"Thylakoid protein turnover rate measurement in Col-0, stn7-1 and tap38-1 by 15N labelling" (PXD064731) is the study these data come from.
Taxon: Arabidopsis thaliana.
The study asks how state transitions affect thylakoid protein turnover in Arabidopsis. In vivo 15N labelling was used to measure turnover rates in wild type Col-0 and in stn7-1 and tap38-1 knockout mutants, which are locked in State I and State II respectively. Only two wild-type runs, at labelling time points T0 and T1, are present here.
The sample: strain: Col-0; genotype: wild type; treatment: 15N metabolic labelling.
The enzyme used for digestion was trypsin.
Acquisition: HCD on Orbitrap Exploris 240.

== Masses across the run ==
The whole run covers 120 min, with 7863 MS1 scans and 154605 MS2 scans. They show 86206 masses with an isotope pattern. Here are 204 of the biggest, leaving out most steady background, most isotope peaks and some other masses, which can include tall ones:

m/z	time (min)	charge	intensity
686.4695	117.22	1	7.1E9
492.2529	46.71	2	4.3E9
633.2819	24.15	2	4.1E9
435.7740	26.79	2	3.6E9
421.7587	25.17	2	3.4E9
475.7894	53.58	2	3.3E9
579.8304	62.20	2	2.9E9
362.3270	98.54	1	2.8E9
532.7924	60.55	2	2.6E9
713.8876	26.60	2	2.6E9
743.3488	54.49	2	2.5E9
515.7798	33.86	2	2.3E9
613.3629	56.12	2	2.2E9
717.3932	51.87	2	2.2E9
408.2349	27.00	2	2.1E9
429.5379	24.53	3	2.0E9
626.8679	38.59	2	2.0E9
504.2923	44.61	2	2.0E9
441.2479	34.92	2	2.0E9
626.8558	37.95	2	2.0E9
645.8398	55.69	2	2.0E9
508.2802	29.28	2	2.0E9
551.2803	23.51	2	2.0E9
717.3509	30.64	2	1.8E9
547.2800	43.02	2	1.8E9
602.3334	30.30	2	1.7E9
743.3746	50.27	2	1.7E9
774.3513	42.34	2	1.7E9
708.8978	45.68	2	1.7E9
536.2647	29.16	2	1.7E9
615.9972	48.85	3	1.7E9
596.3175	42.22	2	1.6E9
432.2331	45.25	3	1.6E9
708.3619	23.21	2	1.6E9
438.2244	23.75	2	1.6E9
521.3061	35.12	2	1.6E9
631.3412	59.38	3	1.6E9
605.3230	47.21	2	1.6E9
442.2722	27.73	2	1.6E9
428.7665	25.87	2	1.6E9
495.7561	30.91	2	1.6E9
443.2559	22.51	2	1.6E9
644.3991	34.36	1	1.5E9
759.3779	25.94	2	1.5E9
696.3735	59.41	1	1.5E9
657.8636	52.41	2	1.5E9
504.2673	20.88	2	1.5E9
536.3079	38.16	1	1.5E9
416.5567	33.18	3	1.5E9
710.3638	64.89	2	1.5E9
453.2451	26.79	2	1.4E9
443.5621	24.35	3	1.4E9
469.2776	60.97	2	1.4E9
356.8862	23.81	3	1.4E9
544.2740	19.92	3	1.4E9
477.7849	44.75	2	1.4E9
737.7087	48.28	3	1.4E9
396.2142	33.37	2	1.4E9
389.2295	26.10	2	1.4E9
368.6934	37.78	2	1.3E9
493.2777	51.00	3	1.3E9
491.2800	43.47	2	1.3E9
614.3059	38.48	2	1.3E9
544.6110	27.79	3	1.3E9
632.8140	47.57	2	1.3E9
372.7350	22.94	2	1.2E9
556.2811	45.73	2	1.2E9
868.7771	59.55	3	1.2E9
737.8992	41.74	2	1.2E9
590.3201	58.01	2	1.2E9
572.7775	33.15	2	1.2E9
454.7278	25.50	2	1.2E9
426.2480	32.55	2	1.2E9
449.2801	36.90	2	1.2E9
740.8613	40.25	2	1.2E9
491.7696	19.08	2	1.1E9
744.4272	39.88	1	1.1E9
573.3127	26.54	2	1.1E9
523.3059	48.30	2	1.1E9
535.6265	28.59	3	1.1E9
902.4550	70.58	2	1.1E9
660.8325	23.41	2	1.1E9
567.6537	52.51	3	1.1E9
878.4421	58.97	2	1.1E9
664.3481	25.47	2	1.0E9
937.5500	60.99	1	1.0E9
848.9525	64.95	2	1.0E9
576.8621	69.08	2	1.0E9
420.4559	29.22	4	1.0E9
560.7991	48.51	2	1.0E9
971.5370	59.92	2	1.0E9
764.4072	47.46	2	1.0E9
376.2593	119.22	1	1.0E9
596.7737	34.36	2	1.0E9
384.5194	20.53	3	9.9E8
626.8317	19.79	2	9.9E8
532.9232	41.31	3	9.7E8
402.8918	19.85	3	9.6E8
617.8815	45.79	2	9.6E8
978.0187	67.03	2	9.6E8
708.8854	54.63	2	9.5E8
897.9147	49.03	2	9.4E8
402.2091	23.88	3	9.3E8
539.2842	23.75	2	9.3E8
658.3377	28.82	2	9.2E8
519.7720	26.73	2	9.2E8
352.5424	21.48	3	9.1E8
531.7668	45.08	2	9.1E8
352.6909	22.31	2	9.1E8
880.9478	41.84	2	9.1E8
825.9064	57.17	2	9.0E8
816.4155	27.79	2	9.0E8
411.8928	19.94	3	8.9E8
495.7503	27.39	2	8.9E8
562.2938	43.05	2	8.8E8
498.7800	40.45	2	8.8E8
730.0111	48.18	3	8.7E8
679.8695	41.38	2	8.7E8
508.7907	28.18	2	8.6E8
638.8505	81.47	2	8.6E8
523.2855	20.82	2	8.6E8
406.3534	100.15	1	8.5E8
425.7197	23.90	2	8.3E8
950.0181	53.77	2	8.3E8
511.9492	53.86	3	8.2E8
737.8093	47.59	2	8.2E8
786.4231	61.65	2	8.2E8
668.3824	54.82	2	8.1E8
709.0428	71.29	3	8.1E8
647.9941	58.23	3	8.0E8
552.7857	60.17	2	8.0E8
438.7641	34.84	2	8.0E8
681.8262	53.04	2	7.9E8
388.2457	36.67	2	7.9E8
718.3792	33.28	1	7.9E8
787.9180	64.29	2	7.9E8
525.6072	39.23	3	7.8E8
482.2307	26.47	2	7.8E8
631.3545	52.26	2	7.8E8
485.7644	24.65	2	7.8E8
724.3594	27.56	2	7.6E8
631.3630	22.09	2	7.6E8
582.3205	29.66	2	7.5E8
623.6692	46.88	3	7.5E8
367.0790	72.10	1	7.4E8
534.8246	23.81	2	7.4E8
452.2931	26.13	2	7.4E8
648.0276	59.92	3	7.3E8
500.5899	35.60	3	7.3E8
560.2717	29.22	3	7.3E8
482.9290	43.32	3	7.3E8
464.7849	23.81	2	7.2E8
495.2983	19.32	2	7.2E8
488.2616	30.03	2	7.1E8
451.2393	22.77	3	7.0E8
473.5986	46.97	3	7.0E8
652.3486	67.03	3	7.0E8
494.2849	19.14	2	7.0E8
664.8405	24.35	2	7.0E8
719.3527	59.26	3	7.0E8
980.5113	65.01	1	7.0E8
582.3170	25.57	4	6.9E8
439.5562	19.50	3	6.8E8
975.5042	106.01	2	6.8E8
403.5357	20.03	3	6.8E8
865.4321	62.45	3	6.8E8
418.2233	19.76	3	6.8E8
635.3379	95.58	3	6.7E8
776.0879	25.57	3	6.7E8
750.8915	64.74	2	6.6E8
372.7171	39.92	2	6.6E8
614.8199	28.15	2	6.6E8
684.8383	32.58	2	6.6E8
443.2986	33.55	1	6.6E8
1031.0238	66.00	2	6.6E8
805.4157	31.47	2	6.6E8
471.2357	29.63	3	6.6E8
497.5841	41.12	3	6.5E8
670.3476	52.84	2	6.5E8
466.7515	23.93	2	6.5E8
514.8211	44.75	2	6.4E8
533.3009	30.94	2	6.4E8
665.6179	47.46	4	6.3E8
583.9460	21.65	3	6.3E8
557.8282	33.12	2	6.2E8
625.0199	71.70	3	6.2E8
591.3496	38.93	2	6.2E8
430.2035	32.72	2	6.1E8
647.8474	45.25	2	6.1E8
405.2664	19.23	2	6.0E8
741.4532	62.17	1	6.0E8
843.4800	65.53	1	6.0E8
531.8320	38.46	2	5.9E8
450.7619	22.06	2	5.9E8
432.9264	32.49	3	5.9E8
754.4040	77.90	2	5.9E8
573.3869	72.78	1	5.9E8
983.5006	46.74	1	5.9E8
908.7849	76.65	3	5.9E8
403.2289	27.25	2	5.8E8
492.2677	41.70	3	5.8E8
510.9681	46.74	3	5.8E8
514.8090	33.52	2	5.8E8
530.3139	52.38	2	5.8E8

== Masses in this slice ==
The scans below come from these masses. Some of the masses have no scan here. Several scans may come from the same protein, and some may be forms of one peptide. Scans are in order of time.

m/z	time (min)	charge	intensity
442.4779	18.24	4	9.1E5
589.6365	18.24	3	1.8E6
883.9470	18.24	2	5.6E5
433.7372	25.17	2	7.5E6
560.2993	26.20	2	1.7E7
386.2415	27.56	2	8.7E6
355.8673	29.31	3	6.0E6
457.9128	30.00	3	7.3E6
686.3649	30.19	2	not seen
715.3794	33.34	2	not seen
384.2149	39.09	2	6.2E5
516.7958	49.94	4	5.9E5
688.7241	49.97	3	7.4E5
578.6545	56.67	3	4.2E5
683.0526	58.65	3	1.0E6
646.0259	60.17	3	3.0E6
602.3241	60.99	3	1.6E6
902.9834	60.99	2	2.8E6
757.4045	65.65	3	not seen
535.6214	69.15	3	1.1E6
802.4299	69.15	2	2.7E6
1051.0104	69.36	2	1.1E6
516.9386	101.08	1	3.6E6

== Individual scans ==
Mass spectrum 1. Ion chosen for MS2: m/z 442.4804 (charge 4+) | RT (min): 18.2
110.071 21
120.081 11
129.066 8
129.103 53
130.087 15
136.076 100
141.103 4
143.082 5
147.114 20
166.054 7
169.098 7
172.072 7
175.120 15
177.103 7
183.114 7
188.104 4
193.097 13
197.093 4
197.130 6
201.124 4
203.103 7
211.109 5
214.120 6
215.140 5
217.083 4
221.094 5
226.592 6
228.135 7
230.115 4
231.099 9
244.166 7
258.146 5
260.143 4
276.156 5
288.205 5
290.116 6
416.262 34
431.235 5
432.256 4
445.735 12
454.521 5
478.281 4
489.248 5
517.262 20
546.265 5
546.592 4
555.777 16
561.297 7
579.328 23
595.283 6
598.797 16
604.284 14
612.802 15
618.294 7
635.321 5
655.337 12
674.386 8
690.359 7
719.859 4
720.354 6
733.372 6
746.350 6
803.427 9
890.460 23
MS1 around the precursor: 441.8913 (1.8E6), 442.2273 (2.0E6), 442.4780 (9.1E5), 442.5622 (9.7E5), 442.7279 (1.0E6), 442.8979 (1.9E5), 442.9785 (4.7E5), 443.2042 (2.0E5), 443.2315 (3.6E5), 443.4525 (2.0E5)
Proposed sequence: LNTELYGDKEAEKEK, probability 0.99
Protein: Rubisco accumulation factor 1.2, chloroplastic (RAF1.2, Q9SR19)
Fragment annotation: y1-H2O (129.103); y1-NH3 (130.087); Imm-Y (136.076); y1 (147.114); b2-NH3 (211.109); b2 (228.135); y2-H2O (258.146); y2 (276.156); y7^2 (431.235); y9^2 (517.262); y10^2 (598.797); y11^2 (655.337); y12^2 (719.859); y12^2 M+1 (720.354); y6 (733.372)
Likely interfering peptide: VNGYSEIEREK, charge 3, m/z 441.89; its peaks: b2 (214.120); y3 (432.256); y4 (561.297); y5 (674.386); y6 (803.427); y7 (890.460)

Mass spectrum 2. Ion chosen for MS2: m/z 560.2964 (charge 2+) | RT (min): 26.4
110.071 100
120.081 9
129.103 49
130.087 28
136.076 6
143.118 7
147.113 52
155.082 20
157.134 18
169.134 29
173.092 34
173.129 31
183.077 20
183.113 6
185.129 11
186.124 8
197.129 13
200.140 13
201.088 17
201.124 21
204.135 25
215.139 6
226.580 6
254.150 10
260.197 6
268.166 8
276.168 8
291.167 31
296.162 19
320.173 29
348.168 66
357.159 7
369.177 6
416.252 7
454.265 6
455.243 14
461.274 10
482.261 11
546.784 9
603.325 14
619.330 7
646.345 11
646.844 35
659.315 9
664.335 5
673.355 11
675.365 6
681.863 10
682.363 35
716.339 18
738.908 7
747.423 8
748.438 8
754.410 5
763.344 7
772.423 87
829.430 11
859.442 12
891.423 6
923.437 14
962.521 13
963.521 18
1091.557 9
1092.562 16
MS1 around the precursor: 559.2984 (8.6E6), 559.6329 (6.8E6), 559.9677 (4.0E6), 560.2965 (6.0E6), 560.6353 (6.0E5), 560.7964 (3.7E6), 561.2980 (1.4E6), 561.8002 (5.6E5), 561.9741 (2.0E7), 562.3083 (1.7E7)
Proposed sequence: [Gln->pyro-Glu]-QVHPDVGISGK, probability 0.99
Protein: Histone H2B.4 (At2g37470, Q9ZUS0)
Fragment annotation: Imm-H (110.071); y1-H2O (129.103); y1-NH3 (130.087); y1 (147.113); int(IS-CO) (173.129); a2 (183.113); y2-H2O (186.124); int(IS) (201.124); y2 (204.135); y3 (291.167); a3 (320.173); b3 (348.168); int(PDVG) (369.177); y9^2 (455.243); y5 (461.274); int(PDVGI) (482.261); b6 (659.315); y7 (675.365); b7 (716.339); y8-H2O (754.410); y8 (772.423); b8 (829.430)
Likely interfering peptide: EALASLESQKEETIK, charge 3, m/z 559.30; its peaks: b2 (201.088); y2 (260.197); y5 (619.330); y6 (747.423); y8 (962.521); y9 (1091.557)

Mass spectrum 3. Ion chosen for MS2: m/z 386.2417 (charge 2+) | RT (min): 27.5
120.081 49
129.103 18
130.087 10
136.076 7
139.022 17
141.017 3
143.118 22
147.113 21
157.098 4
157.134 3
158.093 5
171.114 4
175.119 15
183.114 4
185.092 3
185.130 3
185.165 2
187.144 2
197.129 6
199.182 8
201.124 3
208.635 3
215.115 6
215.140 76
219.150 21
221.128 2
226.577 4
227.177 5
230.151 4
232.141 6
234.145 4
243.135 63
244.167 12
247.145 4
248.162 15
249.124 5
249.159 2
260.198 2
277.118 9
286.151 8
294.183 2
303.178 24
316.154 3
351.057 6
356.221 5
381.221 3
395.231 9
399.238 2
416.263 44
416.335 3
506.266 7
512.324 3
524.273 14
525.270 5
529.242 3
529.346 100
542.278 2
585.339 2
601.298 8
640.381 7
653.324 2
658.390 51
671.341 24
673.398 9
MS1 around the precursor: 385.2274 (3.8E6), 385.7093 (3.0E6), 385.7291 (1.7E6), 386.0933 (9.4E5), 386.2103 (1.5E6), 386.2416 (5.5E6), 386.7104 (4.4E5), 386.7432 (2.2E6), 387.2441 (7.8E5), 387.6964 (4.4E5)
Proposed sequence: IEILAGR, probability 0.95 / LELIAGR, probability 0.05
Protein: Rubisco accumulation factor 1.2, chloroplastic (RAF1.2, Q9SR19) (or a close relative)
Fragment annotation (best match): int(LA-CO) (157.134); y1-NH3 (158.093); y1 (175.119); int(LA) (185.130); int(IL-CO) (199.182); y4^2 (208.635); y2-NH3 (215.115); a2 (215.140); int(IL) (227.177); y2 (232.141); b2 (243.135); y3-NH3 (286.151); y3 (303.178); b3 (356.221); y4-NH3 (399.238); y4 (416.263); y5-NH3 (512.324); y5 (529.346); y6-H2O (640.381); y6 (658.390)

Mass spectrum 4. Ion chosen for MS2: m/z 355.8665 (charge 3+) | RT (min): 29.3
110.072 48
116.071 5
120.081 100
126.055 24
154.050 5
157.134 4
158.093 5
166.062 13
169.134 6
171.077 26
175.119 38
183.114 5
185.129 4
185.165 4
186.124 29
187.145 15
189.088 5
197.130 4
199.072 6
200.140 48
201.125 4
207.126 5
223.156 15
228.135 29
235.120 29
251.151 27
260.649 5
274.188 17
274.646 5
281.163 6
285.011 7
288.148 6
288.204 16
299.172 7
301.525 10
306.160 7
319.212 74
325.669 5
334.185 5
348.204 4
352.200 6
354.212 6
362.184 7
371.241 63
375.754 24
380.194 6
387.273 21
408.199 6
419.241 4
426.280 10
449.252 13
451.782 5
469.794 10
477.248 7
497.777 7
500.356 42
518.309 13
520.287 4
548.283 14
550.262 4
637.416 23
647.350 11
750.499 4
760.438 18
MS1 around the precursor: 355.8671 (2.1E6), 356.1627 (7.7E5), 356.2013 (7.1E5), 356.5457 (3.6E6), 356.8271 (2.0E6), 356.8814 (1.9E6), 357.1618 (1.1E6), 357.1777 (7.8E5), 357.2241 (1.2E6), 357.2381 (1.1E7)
Proposed sequence: APHIEFPVR, probability 0.99
Protein: Transmembrane 9 superfamily member 11 (TMN11, Q9FYQ8)
Fragment annotation: Imm-H (110.072); Imm-F (120.081); y1-NH3 (158.093); int(PV-CO) (169.134); y1 (175.119); y3^2 (186.124); int(PV) (197.130); int(PH-CO) (207.126); int(HI-CO) (223.156); int(PH) (235.120); int(HI) (251.151); y2 (274.188); b5^2 (274.646); b3-H2O (288.148); b3 (306.160); int(PHI) (348.204); y3-NH3 (354.212); int(HIE-H2O) (362.184); y3 (371.241); int(HIE) (380.194); b4 (419.241); y7^2 (449.252); int(PHIE) (477.248); y8^2 (497.777); y4 (518.309); a5 (520.287); b5 (548.283); y5 (647.350); y6 (760.438)

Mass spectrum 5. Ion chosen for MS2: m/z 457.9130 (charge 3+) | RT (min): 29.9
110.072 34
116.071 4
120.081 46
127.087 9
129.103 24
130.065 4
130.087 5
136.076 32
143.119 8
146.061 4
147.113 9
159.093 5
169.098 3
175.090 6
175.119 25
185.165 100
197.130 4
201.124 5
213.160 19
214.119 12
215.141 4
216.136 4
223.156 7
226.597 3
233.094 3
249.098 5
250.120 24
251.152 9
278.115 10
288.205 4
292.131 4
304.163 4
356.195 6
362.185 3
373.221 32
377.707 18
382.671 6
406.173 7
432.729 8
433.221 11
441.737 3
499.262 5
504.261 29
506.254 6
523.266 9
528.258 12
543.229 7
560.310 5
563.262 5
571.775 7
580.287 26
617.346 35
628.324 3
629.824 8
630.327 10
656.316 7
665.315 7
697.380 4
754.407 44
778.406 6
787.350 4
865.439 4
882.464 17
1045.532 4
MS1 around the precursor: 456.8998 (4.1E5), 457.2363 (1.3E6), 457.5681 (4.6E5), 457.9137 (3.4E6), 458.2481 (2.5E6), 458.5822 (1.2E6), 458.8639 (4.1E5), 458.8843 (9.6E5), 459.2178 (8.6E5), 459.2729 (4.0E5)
Proposed sequence: LVNYQHLMPTR, probability 0.99
Protein: Large ribosomal subunit protein eL27x (RPL27C, P51419) (or a close relative)
Fragment annotation: Imm-H (110.072); Imm-Y (136.076); y1 (175.119); a2 (185.165); b2 (213.160); int(VN) (214.119); int(HL-CO) (223.156); int(NY-CO) (250.120); int(HL) (251.152); int(NY) (278.115); int(YQ) (292.131); y3-NH3 (356.195); y3 (373.221); y6^2 (377.707); int(NYQ) (406.173); y7-H2O^2 (432.729); y7-NH3^2 (433.221); y7^2 (441.737); y4 (504.261); y8^2 (523.266); int(NYQH) (543.229); y9-NH3^2 (571.775); y9^2 (580.287); y5 (617.346); y10^2 (629.824); y10^2 M+1 (630.327); y6 (754.407); y7-NH3 (865.439); y7 (882.464); y8 (1045.532)

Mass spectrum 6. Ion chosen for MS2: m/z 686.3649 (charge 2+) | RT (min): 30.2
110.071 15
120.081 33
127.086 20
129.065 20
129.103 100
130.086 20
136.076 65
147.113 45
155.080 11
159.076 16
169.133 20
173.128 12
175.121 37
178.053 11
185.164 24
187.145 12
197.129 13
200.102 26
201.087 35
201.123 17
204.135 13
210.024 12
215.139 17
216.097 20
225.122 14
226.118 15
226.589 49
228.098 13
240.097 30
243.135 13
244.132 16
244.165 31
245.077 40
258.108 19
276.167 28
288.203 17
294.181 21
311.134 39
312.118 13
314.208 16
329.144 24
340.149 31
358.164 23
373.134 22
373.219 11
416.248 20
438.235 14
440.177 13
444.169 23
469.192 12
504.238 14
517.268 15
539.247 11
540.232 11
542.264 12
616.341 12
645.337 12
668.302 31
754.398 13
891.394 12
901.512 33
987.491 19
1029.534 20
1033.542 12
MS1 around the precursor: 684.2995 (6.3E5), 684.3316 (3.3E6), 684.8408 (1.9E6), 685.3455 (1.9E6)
Same neutral mass as scan 5, in a different charge state and at about the same time. Recurring here: scan 5's y1, y3 and y6.
Proposed sequence: LVNYQHLMPTR, probability 0.90
Protein: Large ribosomal subunit protein eL27x (RPL27C, P51419) (or a close relative)
Fragment annotation: Imm-H (110.071); Imm-Y (136.076); y1 (175.121); a2 (185.164); y2 (276.167); y3 (373.219); y6 (754.398)

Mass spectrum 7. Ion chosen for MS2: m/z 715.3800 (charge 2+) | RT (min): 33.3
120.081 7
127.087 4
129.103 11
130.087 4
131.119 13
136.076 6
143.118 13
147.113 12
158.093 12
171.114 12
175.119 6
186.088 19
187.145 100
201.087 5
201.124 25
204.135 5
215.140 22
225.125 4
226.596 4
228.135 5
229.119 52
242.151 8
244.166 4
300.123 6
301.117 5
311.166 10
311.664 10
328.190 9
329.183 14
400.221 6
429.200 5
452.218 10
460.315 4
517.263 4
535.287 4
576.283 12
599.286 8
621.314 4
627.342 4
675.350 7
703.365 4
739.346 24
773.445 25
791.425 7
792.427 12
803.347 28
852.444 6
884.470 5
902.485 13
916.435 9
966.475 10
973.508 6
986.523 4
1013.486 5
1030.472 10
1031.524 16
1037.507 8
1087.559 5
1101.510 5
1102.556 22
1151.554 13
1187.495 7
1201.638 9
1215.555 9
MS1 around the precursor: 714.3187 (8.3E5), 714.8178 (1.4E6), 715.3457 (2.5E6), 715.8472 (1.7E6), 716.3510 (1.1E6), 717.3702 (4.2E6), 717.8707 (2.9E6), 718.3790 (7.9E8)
Proposed sequence: VEVAEEPTDITVK, probability 0.99
Protein: F20B24.1 (Q9SGZ2)
Fragment annotation: y1-H2O (129.103); y1-NH3 (130.087); y1 (147.113); a2 (201.124); b2 (229.119); b3 (328.190); int(EVAE) (429.200); y4 (460.315); y7 (773.445); y8-H2O (884.470); y8 (902.485); y9 (1031.524); y10 (1102.556); y11 (1201.638)
Likely interfering peptide: TINANIGM[Oxidation]FGTM[Oxidation]K, charge 2, m/z 715.34; its peaks: b2 (215.140); b3 (329.183); b4 (400.221); y4 (452.218); y5 (599.286); y7 (803.347); y8 (916.435); y9 (1030.472); y10 (1101.510); y11 (1215.555)

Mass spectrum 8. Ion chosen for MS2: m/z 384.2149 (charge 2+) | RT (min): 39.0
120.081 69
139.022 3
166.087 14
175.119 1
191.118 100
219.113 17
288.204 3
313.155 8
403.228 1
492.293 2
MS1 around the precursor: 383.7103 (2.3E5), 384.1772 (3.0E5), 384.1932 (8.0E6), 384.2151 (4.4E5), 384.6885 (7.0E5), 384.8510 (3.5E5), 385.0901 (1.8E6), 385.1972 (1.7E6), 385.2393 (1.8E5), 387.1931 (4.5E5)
Proposed sequence: AGFGFLR, probability 0.95
Protein: Protein MAIN-LIKE 2 (At2g04865, F4IFD0)
Fragment annotation: Imm-F (120.081); y1 (175.119); y2 (288.204); y4 (492.293)

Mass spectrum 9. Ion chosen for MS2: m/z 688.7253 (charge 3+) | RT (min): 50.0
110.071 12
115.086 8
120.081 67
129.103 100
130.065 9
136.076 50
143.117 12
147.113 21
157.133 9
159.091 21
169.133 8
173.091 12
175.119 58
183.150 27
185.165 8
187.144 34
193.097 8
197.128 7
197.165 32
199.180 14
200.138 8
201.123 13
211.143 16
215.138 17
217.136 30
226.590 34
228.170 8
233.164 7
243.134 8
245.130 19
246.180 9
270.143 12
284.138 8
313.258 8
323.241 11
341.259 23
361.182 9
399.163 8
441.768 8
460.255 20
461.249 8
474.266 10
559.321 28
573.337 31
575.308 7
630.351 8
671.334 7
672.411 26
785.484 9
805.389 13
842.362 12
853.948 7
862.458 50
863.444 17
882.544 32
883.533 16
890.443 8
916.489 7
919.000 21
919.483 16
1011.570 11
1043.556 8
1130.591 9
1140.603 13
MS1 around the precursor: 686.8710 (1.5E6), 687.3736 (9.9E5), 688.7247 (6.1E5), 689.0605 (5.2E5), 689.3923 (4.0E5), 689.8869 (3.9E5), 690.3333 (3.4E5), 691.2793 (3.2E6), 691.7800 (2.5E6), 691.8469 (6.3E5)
Proposed sequence: KVLPWDGKEEPLLVVADR, probability 0.99
Protein: Rubisco accumulation factor 1.2, chloroplastic (RAF1.2, Q9SR19)
Fragment annotation: Imm-W (159.091); y1 (175.119); b2-NH3 (211.143); b2 (228.170); a3 (313.258); b3-H2O (323.241); b3 (341.259); y3 (361.182); y8^2 (441.768); y4 (460.255); y5 (559.321); y15^3 (575.308); y6 (672.411); y7 (785.484); y15-NH3^2 (853.948); y15^2 (862.458); y8 (882.544); y16^2 (919.000); y9 (1011.570)

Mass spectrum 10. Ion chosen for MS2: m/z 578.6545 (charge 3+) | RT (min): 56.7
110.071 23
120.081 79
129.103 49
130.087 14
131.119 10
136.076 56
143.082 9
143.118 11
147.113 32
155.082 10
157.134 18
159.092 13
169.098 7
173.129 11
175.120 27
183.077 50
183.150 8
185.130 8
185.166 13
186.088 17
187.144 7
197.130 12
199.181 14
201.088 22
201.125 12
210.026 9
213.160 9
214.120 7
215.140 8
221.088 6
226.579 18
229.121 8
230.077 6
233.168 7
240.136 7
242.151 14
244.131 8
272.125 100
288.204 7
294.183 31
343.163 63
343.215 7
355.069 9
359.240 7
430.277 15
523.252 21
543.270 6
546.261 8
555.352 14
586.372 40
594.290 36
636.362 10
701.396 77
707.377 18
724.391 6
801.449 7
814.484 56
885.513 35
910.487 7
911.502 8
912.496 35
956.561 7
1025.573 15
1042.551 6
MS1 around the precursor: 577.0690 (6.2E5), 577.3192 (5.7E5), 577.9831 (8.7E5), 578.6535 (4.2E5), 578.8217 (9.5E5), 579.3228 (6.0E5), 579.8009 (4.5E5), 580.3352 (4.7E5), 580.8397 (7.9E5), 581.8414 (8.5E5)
Proposed sequence: KILEAPMEIIAGGDFK selected as M+2, probability 0.90
Protein: Rubisco accumulation factor 1.2, chloroplastic (RAF1.2, Q9SR19)
Fragment annotation: Imm-F (120.081); y1-H2O (129.103); y1-NH3 (130.087); y1 (147.113); int(AGG) (186.088); int(GGD) (230.077); int(IAG) (242.151); y2 (294.183); y5 (523.252); b5 (555.352); y6 (594.290); y7 (707.377); b8 (912.496); b9 (1025.573)

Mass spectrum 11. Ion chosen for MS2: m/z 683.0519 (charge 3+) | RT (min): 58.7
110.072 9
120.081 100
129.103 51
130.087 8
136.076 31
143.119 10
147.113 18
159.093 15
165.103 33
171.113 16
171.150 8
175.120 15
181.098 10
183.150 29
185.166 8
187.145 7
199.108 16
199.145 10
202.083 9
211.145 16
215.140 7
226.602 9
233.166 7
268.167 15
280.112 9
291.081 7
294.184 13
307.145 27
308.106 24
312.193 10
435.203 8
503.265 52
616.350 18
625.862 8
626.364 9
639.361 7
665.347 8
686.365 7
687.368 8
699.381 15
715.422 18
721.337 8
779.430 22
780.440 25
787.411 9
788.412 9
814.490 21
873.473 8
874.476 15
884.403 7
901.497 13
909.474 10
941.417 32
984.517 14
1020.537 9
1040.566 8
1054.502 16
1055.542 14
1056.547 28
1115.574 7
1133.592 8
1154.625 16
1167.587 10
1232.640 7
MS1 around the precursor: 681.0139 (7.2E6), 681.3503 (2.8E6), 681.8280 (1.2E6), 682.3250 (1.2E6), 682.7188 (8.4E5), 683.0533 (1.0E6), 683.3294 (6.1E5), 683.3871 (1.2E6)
Proposed sequence: LKFGEVAEATSVVVLPVC[Carbamidomethyl]K selected as M+1, probability 0.90
Protein: Rubisco accumulation factor 1.2, chloroplastic (RAF1.2, Q9SR19)
Fragment annotation: Imm-F (120.081); y1-H2O (129.103); y1-NH3 (130.087); y1 (147.113); y2 (307.145); y4 (503.265); y5 (616.350); y6 (715.422); y7 (814.490); b8 (874.476); b11-H2O (1115.574); b11 (1133.592); b12 (1232.640)

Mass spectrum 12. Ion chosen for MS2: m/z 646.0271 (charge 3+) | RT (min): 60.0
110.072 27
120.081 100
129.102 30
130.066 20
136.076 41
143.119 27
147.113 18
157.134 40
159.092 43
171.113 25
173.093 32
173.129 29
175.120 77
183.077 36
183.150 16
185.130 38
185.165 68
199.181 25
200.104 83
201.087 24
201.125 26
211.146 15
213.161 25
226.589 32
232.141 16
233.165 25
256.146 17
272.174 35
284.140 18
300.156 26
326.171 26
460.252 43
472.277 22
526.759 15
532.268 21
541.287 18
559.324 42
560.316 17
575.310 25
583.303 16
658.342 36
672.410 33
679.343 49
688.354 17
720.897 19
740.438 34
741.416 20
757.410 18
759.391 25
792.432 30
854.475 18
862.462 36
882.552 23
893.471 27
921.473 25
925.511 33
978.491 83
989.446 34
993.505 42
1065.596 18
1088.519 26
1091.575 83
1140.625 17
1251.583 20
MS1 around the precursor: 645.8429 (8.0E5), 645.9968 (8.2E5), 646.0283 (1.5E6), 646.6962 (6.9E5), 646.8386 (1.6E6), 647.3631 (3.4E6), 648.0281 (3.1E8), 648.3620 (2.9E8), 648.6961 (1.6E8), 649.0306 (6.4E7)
Relative to scan 9, this peptide measures about 128.09 Da lighter. The peaks in common include that scan's y1, y4, y5, y6, y8, y15^2 and y15^3. Moved by the same mass: scan 9's b3 to 213.161 (b2 here).
Proposed sequence: VLPWDGKEEPLLVVADR, probability 0.99
Protein: Rubisco accumulation factor 1.2, chloroplastic (RAF1.2, Q9SR19)
Fragment annotation: Imm-W (159.092); y1 (175.120); a2 (185.165); b2 (213.161); y4 (460.252); y5 (559.324); y15^3 (575.310); y6 (672.410); y13^2 (720.897); y15^2 (862.462); y8 (882.552); y10 (1140.625)

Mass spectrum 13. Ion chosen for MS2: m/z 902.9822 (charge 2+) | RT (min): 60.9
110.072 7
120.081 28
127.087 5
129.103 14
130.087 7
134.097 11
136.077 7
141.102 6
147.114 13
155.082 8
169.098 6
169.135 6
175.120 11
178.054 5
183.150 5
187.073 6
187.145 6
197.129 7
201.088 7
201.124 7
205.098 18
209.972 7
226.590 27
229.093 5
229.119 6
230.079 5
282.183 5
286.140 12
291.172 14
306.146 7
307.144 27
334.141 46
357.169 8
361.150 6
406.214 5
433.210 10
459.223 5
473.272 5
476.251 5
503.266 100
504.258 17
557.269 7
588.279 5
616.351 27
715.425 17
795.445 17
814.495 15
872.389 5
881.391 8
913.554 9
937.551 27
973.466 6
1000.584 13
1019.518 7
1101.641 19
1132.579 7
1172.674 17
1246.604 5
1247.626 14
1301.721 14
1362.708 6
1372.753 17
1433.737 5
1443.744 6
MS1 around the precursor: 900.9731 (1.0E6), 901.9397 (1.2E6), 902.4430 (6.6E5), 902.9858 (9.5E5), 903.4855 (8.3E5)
Proposed sequence: FGEVAEATSVVVLPVC[Carbamidomethyl]K, probability 0.99
Protein: Rubisco accumulation factor 1.2, chloroplastic (RAF1.2, Q9SR19)
Fragment annotation: Imm-F (120.081); y1-H2O (129.103); y1-NH3 (130.087); y1 (147.114); int(PV-CO) (169.135); int(GE) (187.073); int(PV) (197.129); int(AE) (201.088); int(EV-CO) (201.124); b2 (205.098); int(EV) (229.119); int(GEV) (286.140); a3 (306.146); y2 (307.144); b3 (334.141); y3 (406.214); b4 (433.210); y4 (503.266); y5 (616.351); y6 (715.425); y7 (814.495); y8 (913.554); b10-H2O (973.466); y9 (1000.584); y10 (1101.641); y11 (1172.674); y12 (1301.721); y13 (1372.753)

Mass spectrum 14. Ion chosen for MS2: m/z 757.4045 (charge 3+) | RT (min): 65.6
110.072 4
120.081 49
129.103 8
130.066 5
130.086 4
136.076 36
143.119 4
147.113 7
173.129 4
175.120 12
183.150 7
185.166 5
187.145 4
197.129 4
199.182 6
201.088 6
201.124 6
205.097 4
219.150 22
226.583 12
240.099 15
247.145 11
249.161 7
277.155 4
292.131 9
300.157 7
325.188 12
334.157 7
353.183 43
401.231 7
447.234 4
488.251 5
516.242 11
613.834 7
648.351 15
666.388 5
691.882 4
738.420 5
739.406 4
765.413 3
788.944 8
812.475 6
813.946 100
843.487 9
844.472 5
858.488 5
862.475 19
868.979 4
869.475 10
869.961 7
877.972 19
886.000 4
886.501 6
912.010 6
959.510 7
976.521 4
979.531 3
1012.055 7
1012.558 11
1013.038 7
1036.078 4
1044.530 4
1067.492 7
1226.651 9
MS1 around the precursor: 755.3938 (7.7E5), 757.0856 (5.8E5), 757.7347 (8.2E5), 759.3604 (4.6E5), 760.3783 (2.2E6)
Proposed sequence: [Gln->pyro-Glu]-QQLYQPFRPPSSPIPTQFR, probability 0.90
Protein: Rubisco accumulation factor 1.2, chloroplastic (RAF1.2, Q9SR19)
Fragment annotation: Imm-F (120.081); Imm-Y (136.076); y1 (175.120); b2 (240.099); int(LY-CO) (249.161); int(LY) (277.155); int(YQ) (292.131); a3 (325.188); b3 (353.183); int(PFR) (401.231); a4 (488.251); b4 (516.242); y11^2 (613.834); y5 (648.351); y12^2 (691.882); y13^2 (765.413); y14^2 (813.946); y7 (858.488); y15-H2O^2 (868.979); y15^2 (877.972); y16^2 (959.510); b8 (1044.530); y11 (1226.651)

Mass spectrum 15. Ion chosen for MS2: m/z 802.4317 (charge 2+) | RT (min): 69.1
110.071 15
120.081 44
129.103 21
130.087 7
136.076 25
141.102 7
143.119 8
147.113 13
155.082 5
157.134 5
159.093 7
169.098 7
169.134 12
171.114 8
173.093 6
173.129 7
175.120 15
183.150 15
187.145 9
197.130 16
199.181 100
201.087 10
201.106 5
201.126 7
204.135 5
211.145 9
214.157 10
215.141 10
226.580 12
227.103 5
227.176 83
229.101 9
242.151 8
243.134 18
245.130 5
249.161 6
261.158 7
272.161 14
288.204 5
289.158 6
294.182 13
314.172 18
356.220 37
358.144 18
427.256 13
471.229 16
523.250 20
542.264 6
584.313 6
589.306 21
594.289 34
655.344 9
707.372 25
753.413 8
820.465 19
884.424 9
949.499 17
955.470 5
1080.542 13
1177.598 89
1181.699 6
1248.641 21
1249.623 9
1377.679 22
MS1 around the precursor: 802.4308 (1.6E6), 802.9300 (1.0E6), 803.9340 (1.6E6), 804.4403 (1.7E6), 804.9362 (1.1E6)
Proposed sequence: ILEAPMEIIAGGDFK, probability 0.99
Protein: Rubisco accumulation factor 1.2, chloroplastic (RAF1.2, Q9SR19)
Fragment annotation: Imm-F (120.081); y1-H2O (129.103); y1-NH3 (130.087); int(AP-CO) (141.102); y1 (147.113); int(AP) (169.098); int(EA-CO) (173.093); a2 (199.181); int(EA) (201.087); int(PM-CO) (201.106); int(LE-CO) (215.141); b2 (227.176); int(PM) (229.101); int(IAG) (242.151); int(LE) (243.134); y2 (294.182); int(LEA) (314.172); b3 (356.220); int(PME) (358.144); b4 (427.256); int(PMEI) (471.229); y5 (523.250); int(PMEII) (584.313); y11^2 (589.306); y6 (594.289); b6 (655.344); y7 (707.372); y8 (820.465); y9 (949.499); y10 (1080.542); y11 (1177.598); y12 (1248.641); y13 (1377.679)

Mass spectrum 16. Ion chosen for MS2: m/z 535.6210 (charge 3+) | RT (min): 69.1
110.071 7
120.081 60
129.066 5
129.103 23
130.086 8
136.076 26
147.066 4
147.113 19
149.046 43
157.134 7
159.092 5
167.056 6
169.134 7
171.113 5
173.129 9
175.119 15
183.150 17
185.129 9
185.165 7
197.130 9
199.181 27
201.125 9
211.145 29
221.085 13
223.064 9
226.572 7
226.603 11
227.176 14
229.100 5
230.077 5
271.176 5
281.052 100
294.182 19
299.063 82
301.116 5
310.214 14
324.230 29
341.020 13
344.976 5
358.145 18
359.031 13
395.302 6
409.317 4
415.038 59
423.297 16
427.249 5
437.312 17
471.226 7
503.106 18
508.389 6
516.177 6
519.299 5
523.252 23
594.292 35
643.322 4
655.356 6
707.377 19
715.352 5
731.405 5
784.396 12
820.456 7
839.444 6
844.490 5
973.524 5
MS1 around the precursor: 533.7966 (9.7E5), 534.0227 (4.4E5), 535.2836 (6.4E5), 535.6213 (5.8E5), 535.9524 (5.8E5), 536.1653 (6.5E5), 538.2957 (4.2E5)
Proposed sequence: ILEAPMEIIAGGDFK selected as M+1, probability 0.99
Protein: Rubisco accumulation factor 1.2, chloroplastic (RAF1.2, Q9SR19)
Fragment annotation: Imm-F (120.081); y1-H2O (129.103); y1-NH3 (130.086); y1 (147.113); a2 (199.181); b2 (227.176); int(GGD) (230.077); y2 (294.182); int(AGGD) (301.116); int(PME) (358.145); int(PMEI) (471.226); y5 (523.252); y6 (594.292); b6 (655.356); y7 (707.377); b7 (784.396); y8 (820.456)

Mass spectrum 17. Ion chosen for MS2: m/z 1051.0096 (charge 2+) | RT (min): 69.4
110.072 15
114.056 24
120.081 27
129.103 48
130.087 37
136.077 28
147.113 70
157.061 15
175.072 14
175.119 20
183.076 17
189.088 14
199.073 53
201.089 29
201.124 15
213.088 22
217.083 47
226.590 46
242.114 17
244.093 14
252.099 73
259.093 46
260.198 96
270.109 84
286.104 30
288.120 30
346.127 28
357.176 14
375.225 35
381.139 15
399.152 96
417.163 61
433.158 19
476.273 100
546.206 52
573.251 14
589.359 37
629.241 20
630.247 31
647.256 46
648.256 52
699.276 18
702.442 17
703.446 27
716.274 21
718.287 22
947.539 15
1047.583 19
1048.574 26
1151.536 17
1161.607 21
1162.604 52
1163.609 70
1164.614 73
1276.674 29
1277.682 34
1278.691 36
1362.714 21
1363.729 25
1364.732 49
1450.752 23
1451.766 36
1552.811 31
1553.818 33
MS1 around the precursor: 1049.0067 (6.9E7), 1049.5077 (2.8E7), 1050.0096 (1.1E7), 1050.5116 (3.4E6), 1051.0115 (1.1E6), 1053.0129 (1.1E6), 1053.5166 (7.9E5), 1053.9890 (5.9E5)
Proposed sequence: unassigned

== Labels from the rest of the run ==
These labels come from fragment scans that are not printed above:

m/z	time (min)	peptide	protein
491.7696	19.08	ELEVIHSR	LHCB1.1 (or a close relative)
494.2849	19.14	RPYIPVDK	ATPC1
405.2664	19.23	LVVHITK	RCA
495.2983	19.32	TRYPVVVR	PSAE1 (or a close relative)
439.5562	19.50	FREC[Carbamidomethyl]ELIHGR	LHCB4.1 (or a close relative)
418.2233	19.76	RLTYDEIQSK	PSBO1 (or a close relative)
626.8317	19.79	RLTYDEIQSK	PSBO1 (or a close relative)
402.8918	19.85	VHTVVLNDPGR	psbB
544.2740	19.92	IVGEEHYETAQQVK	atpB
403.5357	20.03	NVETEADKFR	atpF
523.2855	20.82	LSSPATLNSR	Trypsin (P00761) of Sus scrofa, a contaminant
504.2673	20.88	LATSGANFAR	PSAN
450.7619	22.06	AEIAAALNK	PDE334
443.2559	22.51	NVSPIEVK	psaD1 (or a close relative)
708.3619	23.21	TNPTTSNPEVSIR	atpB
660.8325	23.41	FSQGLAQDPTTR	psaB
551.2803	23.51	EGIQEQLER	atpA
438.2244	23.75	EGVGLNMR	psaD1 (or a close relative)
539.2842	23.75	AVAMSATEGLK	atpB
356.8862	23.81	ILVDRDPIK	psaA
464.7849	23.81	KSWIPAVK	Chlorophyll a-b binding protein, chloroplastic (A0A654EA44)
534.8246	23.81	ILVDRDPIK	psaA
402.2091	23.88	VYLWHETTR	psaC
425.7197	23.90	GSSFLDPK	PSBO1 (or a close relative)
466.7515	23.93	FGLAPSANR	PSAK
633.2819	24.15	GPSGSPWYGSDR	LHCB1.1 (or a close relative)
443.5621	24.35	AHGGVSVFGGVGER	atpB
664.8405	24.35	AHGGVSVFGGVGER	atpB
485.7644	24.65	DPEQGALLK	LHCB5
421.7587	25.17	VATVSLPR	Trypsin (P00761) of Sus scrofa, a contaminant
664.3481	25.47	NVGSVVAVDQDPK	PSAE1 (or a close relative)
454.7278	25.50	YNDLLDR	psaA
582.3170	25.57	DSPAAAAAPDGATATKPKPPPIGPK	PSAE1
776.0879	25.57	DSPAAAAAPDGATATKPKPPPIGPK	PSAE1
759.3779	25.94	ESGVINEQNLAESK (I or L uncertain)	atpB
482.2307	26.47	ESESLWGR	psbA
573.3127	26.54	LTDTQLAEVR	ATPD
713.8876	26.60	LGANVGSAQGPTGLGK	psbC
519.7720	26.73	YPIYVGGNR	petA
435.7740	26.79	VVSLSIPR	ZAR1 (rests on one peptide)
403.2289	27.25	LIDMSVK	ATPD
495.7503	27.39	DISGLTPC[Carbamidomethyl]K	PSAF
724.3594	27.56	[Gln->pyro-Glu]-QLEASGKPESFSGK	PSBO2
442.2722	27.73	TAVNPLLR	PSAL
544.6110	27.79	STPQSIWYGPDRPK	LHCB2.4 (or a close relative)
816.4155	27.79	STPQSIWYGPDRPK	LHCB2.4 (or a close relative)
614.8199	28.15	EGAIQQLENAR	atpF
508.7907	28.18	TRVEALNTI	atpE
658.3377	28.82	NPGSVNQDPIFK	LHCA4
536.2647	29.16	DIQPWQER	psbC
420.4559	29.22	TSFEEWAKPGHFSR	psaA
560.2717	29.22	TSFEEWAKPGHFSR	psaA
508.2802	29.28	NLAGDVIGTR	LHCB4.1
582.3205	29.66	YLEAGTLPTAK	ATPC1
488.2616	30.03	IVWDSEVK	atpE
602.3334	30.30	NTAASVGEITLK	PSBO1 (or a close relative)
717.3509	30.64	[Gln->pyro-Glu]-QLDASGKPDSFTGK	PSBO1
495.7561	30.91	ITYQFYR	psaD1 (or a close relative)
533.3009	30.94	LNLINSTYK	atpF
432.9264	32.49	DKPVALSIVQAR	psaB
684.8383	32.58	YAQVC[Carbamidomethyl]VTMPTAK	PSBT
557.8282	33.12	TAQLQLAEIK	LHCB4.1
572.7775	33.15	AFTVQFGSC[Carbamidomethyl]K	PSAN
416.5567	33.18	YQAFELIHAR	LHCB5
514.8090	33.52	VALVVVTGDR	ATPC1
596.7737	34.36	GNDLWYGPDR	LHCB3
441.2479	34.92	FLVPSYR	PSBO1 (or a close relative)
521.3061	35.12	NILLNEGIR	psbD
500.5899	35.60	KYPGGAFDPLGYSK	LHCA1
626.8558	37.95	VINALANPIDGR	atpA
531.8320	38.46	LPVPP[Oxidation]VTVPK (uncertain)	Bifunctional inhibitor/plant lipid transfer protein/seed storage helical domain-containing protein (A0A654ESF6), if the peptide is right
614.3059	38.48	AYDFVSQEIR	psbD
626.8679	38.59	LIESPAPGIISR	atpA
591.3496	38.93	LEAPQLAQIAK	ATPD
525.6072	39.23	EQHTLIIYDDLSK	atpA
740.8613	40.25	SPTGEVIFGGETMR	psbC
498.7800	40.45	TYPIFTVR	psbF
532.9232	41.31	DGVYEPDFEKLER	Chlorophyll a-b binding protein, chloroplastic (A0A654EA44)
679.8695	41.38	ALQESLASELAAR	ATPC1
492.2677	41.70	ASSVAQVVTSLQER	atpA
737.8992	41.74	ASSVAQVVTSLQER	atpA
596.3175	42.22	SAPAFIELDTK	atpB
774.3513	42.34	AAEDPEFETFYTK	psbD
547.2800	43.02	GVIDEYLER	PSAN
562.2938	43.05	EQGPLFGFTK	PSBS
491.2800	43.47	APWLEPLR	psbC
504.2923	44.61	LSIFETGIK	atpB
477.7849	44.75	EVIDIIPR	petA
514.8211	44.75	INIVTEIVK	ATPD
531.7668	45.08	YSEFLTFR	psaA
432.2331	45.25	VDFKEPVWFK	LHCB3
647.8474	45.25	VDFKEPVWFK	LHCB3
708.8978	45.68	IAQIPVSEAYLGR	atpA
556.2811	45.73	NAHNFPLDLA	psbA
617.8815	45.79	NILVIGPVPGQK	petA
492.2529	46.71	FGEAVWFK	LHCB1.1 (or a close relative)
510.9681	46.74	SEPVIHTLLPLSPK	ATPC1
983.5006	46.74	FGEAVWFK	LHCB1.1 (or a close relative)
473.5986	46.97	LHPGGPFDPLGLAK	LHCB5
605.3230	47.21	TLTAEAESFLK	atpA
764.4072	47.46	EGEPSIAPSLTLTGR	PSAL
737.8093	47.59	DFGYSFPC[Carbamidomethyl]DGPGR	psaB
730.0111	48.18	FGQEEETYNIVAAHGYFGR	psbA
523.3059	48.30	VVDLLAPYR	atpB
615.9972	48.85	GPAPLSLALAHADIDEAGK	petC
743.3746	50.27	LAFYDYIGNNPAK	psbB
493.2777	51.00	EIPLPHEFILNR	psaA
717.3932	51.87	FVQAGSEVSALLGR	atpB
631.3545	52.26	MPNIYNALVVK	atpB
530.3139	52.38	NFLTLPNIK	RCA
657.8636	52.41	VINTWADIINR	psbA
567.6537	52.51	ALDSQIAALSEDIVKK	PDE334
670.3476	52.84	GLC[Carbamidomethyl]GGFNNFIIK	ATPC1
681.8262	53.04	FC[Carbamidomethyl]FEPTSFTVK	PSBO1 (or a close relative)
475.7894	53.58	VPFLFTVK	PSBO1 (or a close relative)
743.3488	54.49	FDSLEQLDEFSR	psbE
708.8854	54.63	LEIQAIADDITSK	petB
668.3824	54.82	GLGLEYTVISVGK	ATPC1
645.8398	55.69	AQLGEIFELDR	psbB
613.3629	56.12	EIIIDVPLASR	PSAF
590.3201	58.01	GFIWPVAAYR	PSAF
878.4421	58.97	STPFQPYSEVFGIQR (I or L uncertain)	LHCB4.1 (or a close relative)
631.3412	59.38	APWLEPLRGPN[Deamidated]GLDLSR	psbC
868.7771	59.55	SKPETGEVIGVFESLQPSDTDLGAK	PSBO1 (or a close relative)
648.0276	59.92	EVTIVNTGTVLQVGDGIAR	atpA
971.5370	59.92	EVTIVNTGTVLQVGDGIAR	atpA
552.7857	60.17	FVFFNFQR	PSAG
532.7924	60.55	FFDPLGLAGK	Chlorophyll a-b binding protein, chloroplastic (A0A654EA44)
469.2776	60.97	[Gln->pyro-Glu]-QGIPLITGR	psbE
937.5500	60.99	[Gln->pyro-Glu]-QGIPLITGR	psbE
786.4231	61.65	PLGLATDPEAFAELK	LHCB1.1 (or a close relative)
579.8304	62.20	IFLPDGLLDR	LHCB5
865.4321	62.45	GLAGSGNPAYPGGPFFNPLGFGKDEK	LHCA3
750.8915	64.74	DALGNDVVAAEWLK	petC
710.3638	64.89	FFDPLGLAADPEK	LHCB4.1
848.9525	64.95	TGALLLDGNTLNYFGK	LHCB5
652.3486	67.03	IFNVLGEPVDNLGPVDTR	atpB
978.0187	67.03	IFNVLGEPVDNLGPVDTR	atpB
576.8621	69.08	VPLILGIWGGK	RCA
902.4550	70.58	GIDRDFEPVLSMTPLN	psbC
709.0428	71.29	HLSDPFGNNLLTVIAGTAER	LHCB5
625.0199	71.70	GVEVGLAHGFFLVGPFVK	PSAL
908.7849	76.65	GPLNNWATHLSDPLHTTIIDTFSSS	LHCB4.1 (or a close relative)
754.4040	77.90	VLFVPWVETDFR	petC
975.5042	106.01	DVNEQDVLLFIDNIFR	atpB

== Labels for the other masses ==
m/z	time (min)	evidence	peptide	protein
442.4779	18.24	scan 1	LNTELYGDKEAEKEK	RAF1.2
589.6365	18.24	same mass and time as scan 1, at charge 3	LNTELYGDKEAEKEK	RAF1.2
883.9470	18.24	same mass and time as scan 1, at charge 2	LNTELYGDKEAEKEK	RAF1.2
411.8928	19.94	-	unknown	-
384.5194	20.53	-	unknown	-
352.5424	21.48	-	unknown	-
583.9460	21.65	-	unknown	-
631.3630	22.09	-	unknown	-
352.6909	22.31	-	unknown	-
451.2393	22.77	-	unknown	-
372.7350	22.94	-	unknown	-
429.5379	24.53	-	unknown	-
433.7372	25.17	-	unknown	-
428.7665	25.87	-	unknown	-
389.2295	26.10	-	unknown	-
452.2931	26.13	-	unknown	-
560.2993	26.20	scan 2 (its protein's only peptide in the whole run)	[Gln->pyro-Glu]-QVHPDVGISGK	At2g37470 (rests on one peptide)
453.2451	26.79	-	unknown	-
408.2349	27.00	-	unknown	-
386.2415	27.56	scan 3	IEILAGR	RAF1.2 (or a close relative)
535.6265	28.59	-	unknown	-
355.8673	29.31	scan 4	APHIEFPVR	TMN11
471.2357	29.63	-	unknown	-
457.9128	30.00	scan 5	LVNYQHLMPTR	RPL27C (or a close relative)
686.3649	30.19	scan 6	LVNYQHLMPTR	RPL27C (or a close relative)
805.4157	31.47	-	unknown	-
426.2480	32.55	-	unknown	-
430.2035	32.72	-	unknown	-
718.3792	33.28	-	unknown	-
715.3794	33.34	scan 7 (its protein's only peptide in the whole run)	VEVAEEPTDITVK	F20B24.1 (Q9SGZ2) (rests on one peptide)
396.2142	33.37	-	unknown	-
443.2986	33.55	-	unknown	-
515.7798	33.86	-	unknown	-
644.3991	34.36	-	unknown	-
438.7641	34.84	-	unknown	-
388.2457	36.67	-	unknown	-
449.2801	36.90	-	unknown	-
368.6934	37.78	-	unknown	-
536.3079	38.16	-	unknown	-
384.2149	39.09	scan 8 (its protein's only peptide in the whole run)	AGFGFLR	At2g04865 (rests on one peptide)
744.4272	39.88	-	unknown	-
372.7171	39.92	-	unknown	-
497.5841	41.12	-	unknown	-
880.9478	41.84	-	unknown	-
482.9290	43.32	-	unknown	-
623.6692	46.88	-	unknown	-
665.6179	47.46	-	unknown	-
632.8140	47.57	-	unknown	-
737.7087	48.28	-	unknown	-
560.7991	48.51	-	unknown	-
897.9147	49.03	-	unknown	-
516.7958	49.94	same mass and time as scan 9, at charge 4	KVLPWDGKEEPLLVVADR	RAF1.2
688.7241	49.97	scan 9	KVLPWDGKEEPLLVVADR	RAF1.2
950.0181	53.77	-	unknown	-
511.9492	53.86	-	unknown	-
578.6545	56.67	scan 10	KILEAPMEIIAGGDFK selected as M+2	RAF1.2
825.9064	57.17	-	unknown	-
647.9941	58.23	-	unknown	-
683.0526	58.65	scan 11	LKFGEVAEATSVVVLPVC[Carbamidomethyl]K selected as M+1	RAF1.2
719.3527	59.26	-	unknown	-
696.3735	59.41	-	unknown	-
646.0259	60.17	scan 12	VLPWDGKEEPLLVVADR	RAF1.2
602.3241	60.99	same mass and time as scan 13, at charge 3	FGEVAEATSVVVLPVC[Carbamidomethyl]K	RAF1.2
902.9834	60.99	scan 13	FGEVAEATSVVVLPVC[Carbamidomethyl]K	RAF1.2
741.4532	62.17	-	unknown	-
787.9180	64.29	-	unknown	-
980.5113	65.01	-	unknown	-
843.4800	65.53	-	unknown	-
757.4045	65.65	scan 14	[Gln->pyro-Glu]-QQLYQPFRPPSSPIPTQFR	RAF1.2
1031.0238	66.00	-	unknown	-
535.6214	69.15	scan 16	ILEAPMEIIAGGDFK selected as M+1	RAF1.2
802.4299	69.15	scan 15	ILEAPMEIIAGGDFK	RAF1.2
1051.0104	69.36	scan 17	unknown	-
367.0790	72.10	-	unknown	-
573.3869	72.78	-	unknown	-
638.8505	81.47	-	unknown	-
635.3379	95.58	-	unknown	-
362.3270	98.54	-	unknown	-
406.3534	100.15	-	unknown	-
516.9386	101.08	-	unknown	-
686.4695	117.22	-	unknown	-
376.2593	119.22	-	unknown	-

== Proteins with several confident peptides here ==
- Scans 1, 3, 9, 10, 11, 12, 13, 14, 15 and 16: 9 peptides of Rubisco accumulation factor 1.2, chloroplastic (RAF1.2, Q9SR19). These scans cover residues 62-80, 88-94, 260-274, 293-311, 318-333 and 370-387 of its 449 residues. 1 of the peptides could also come from a close relative.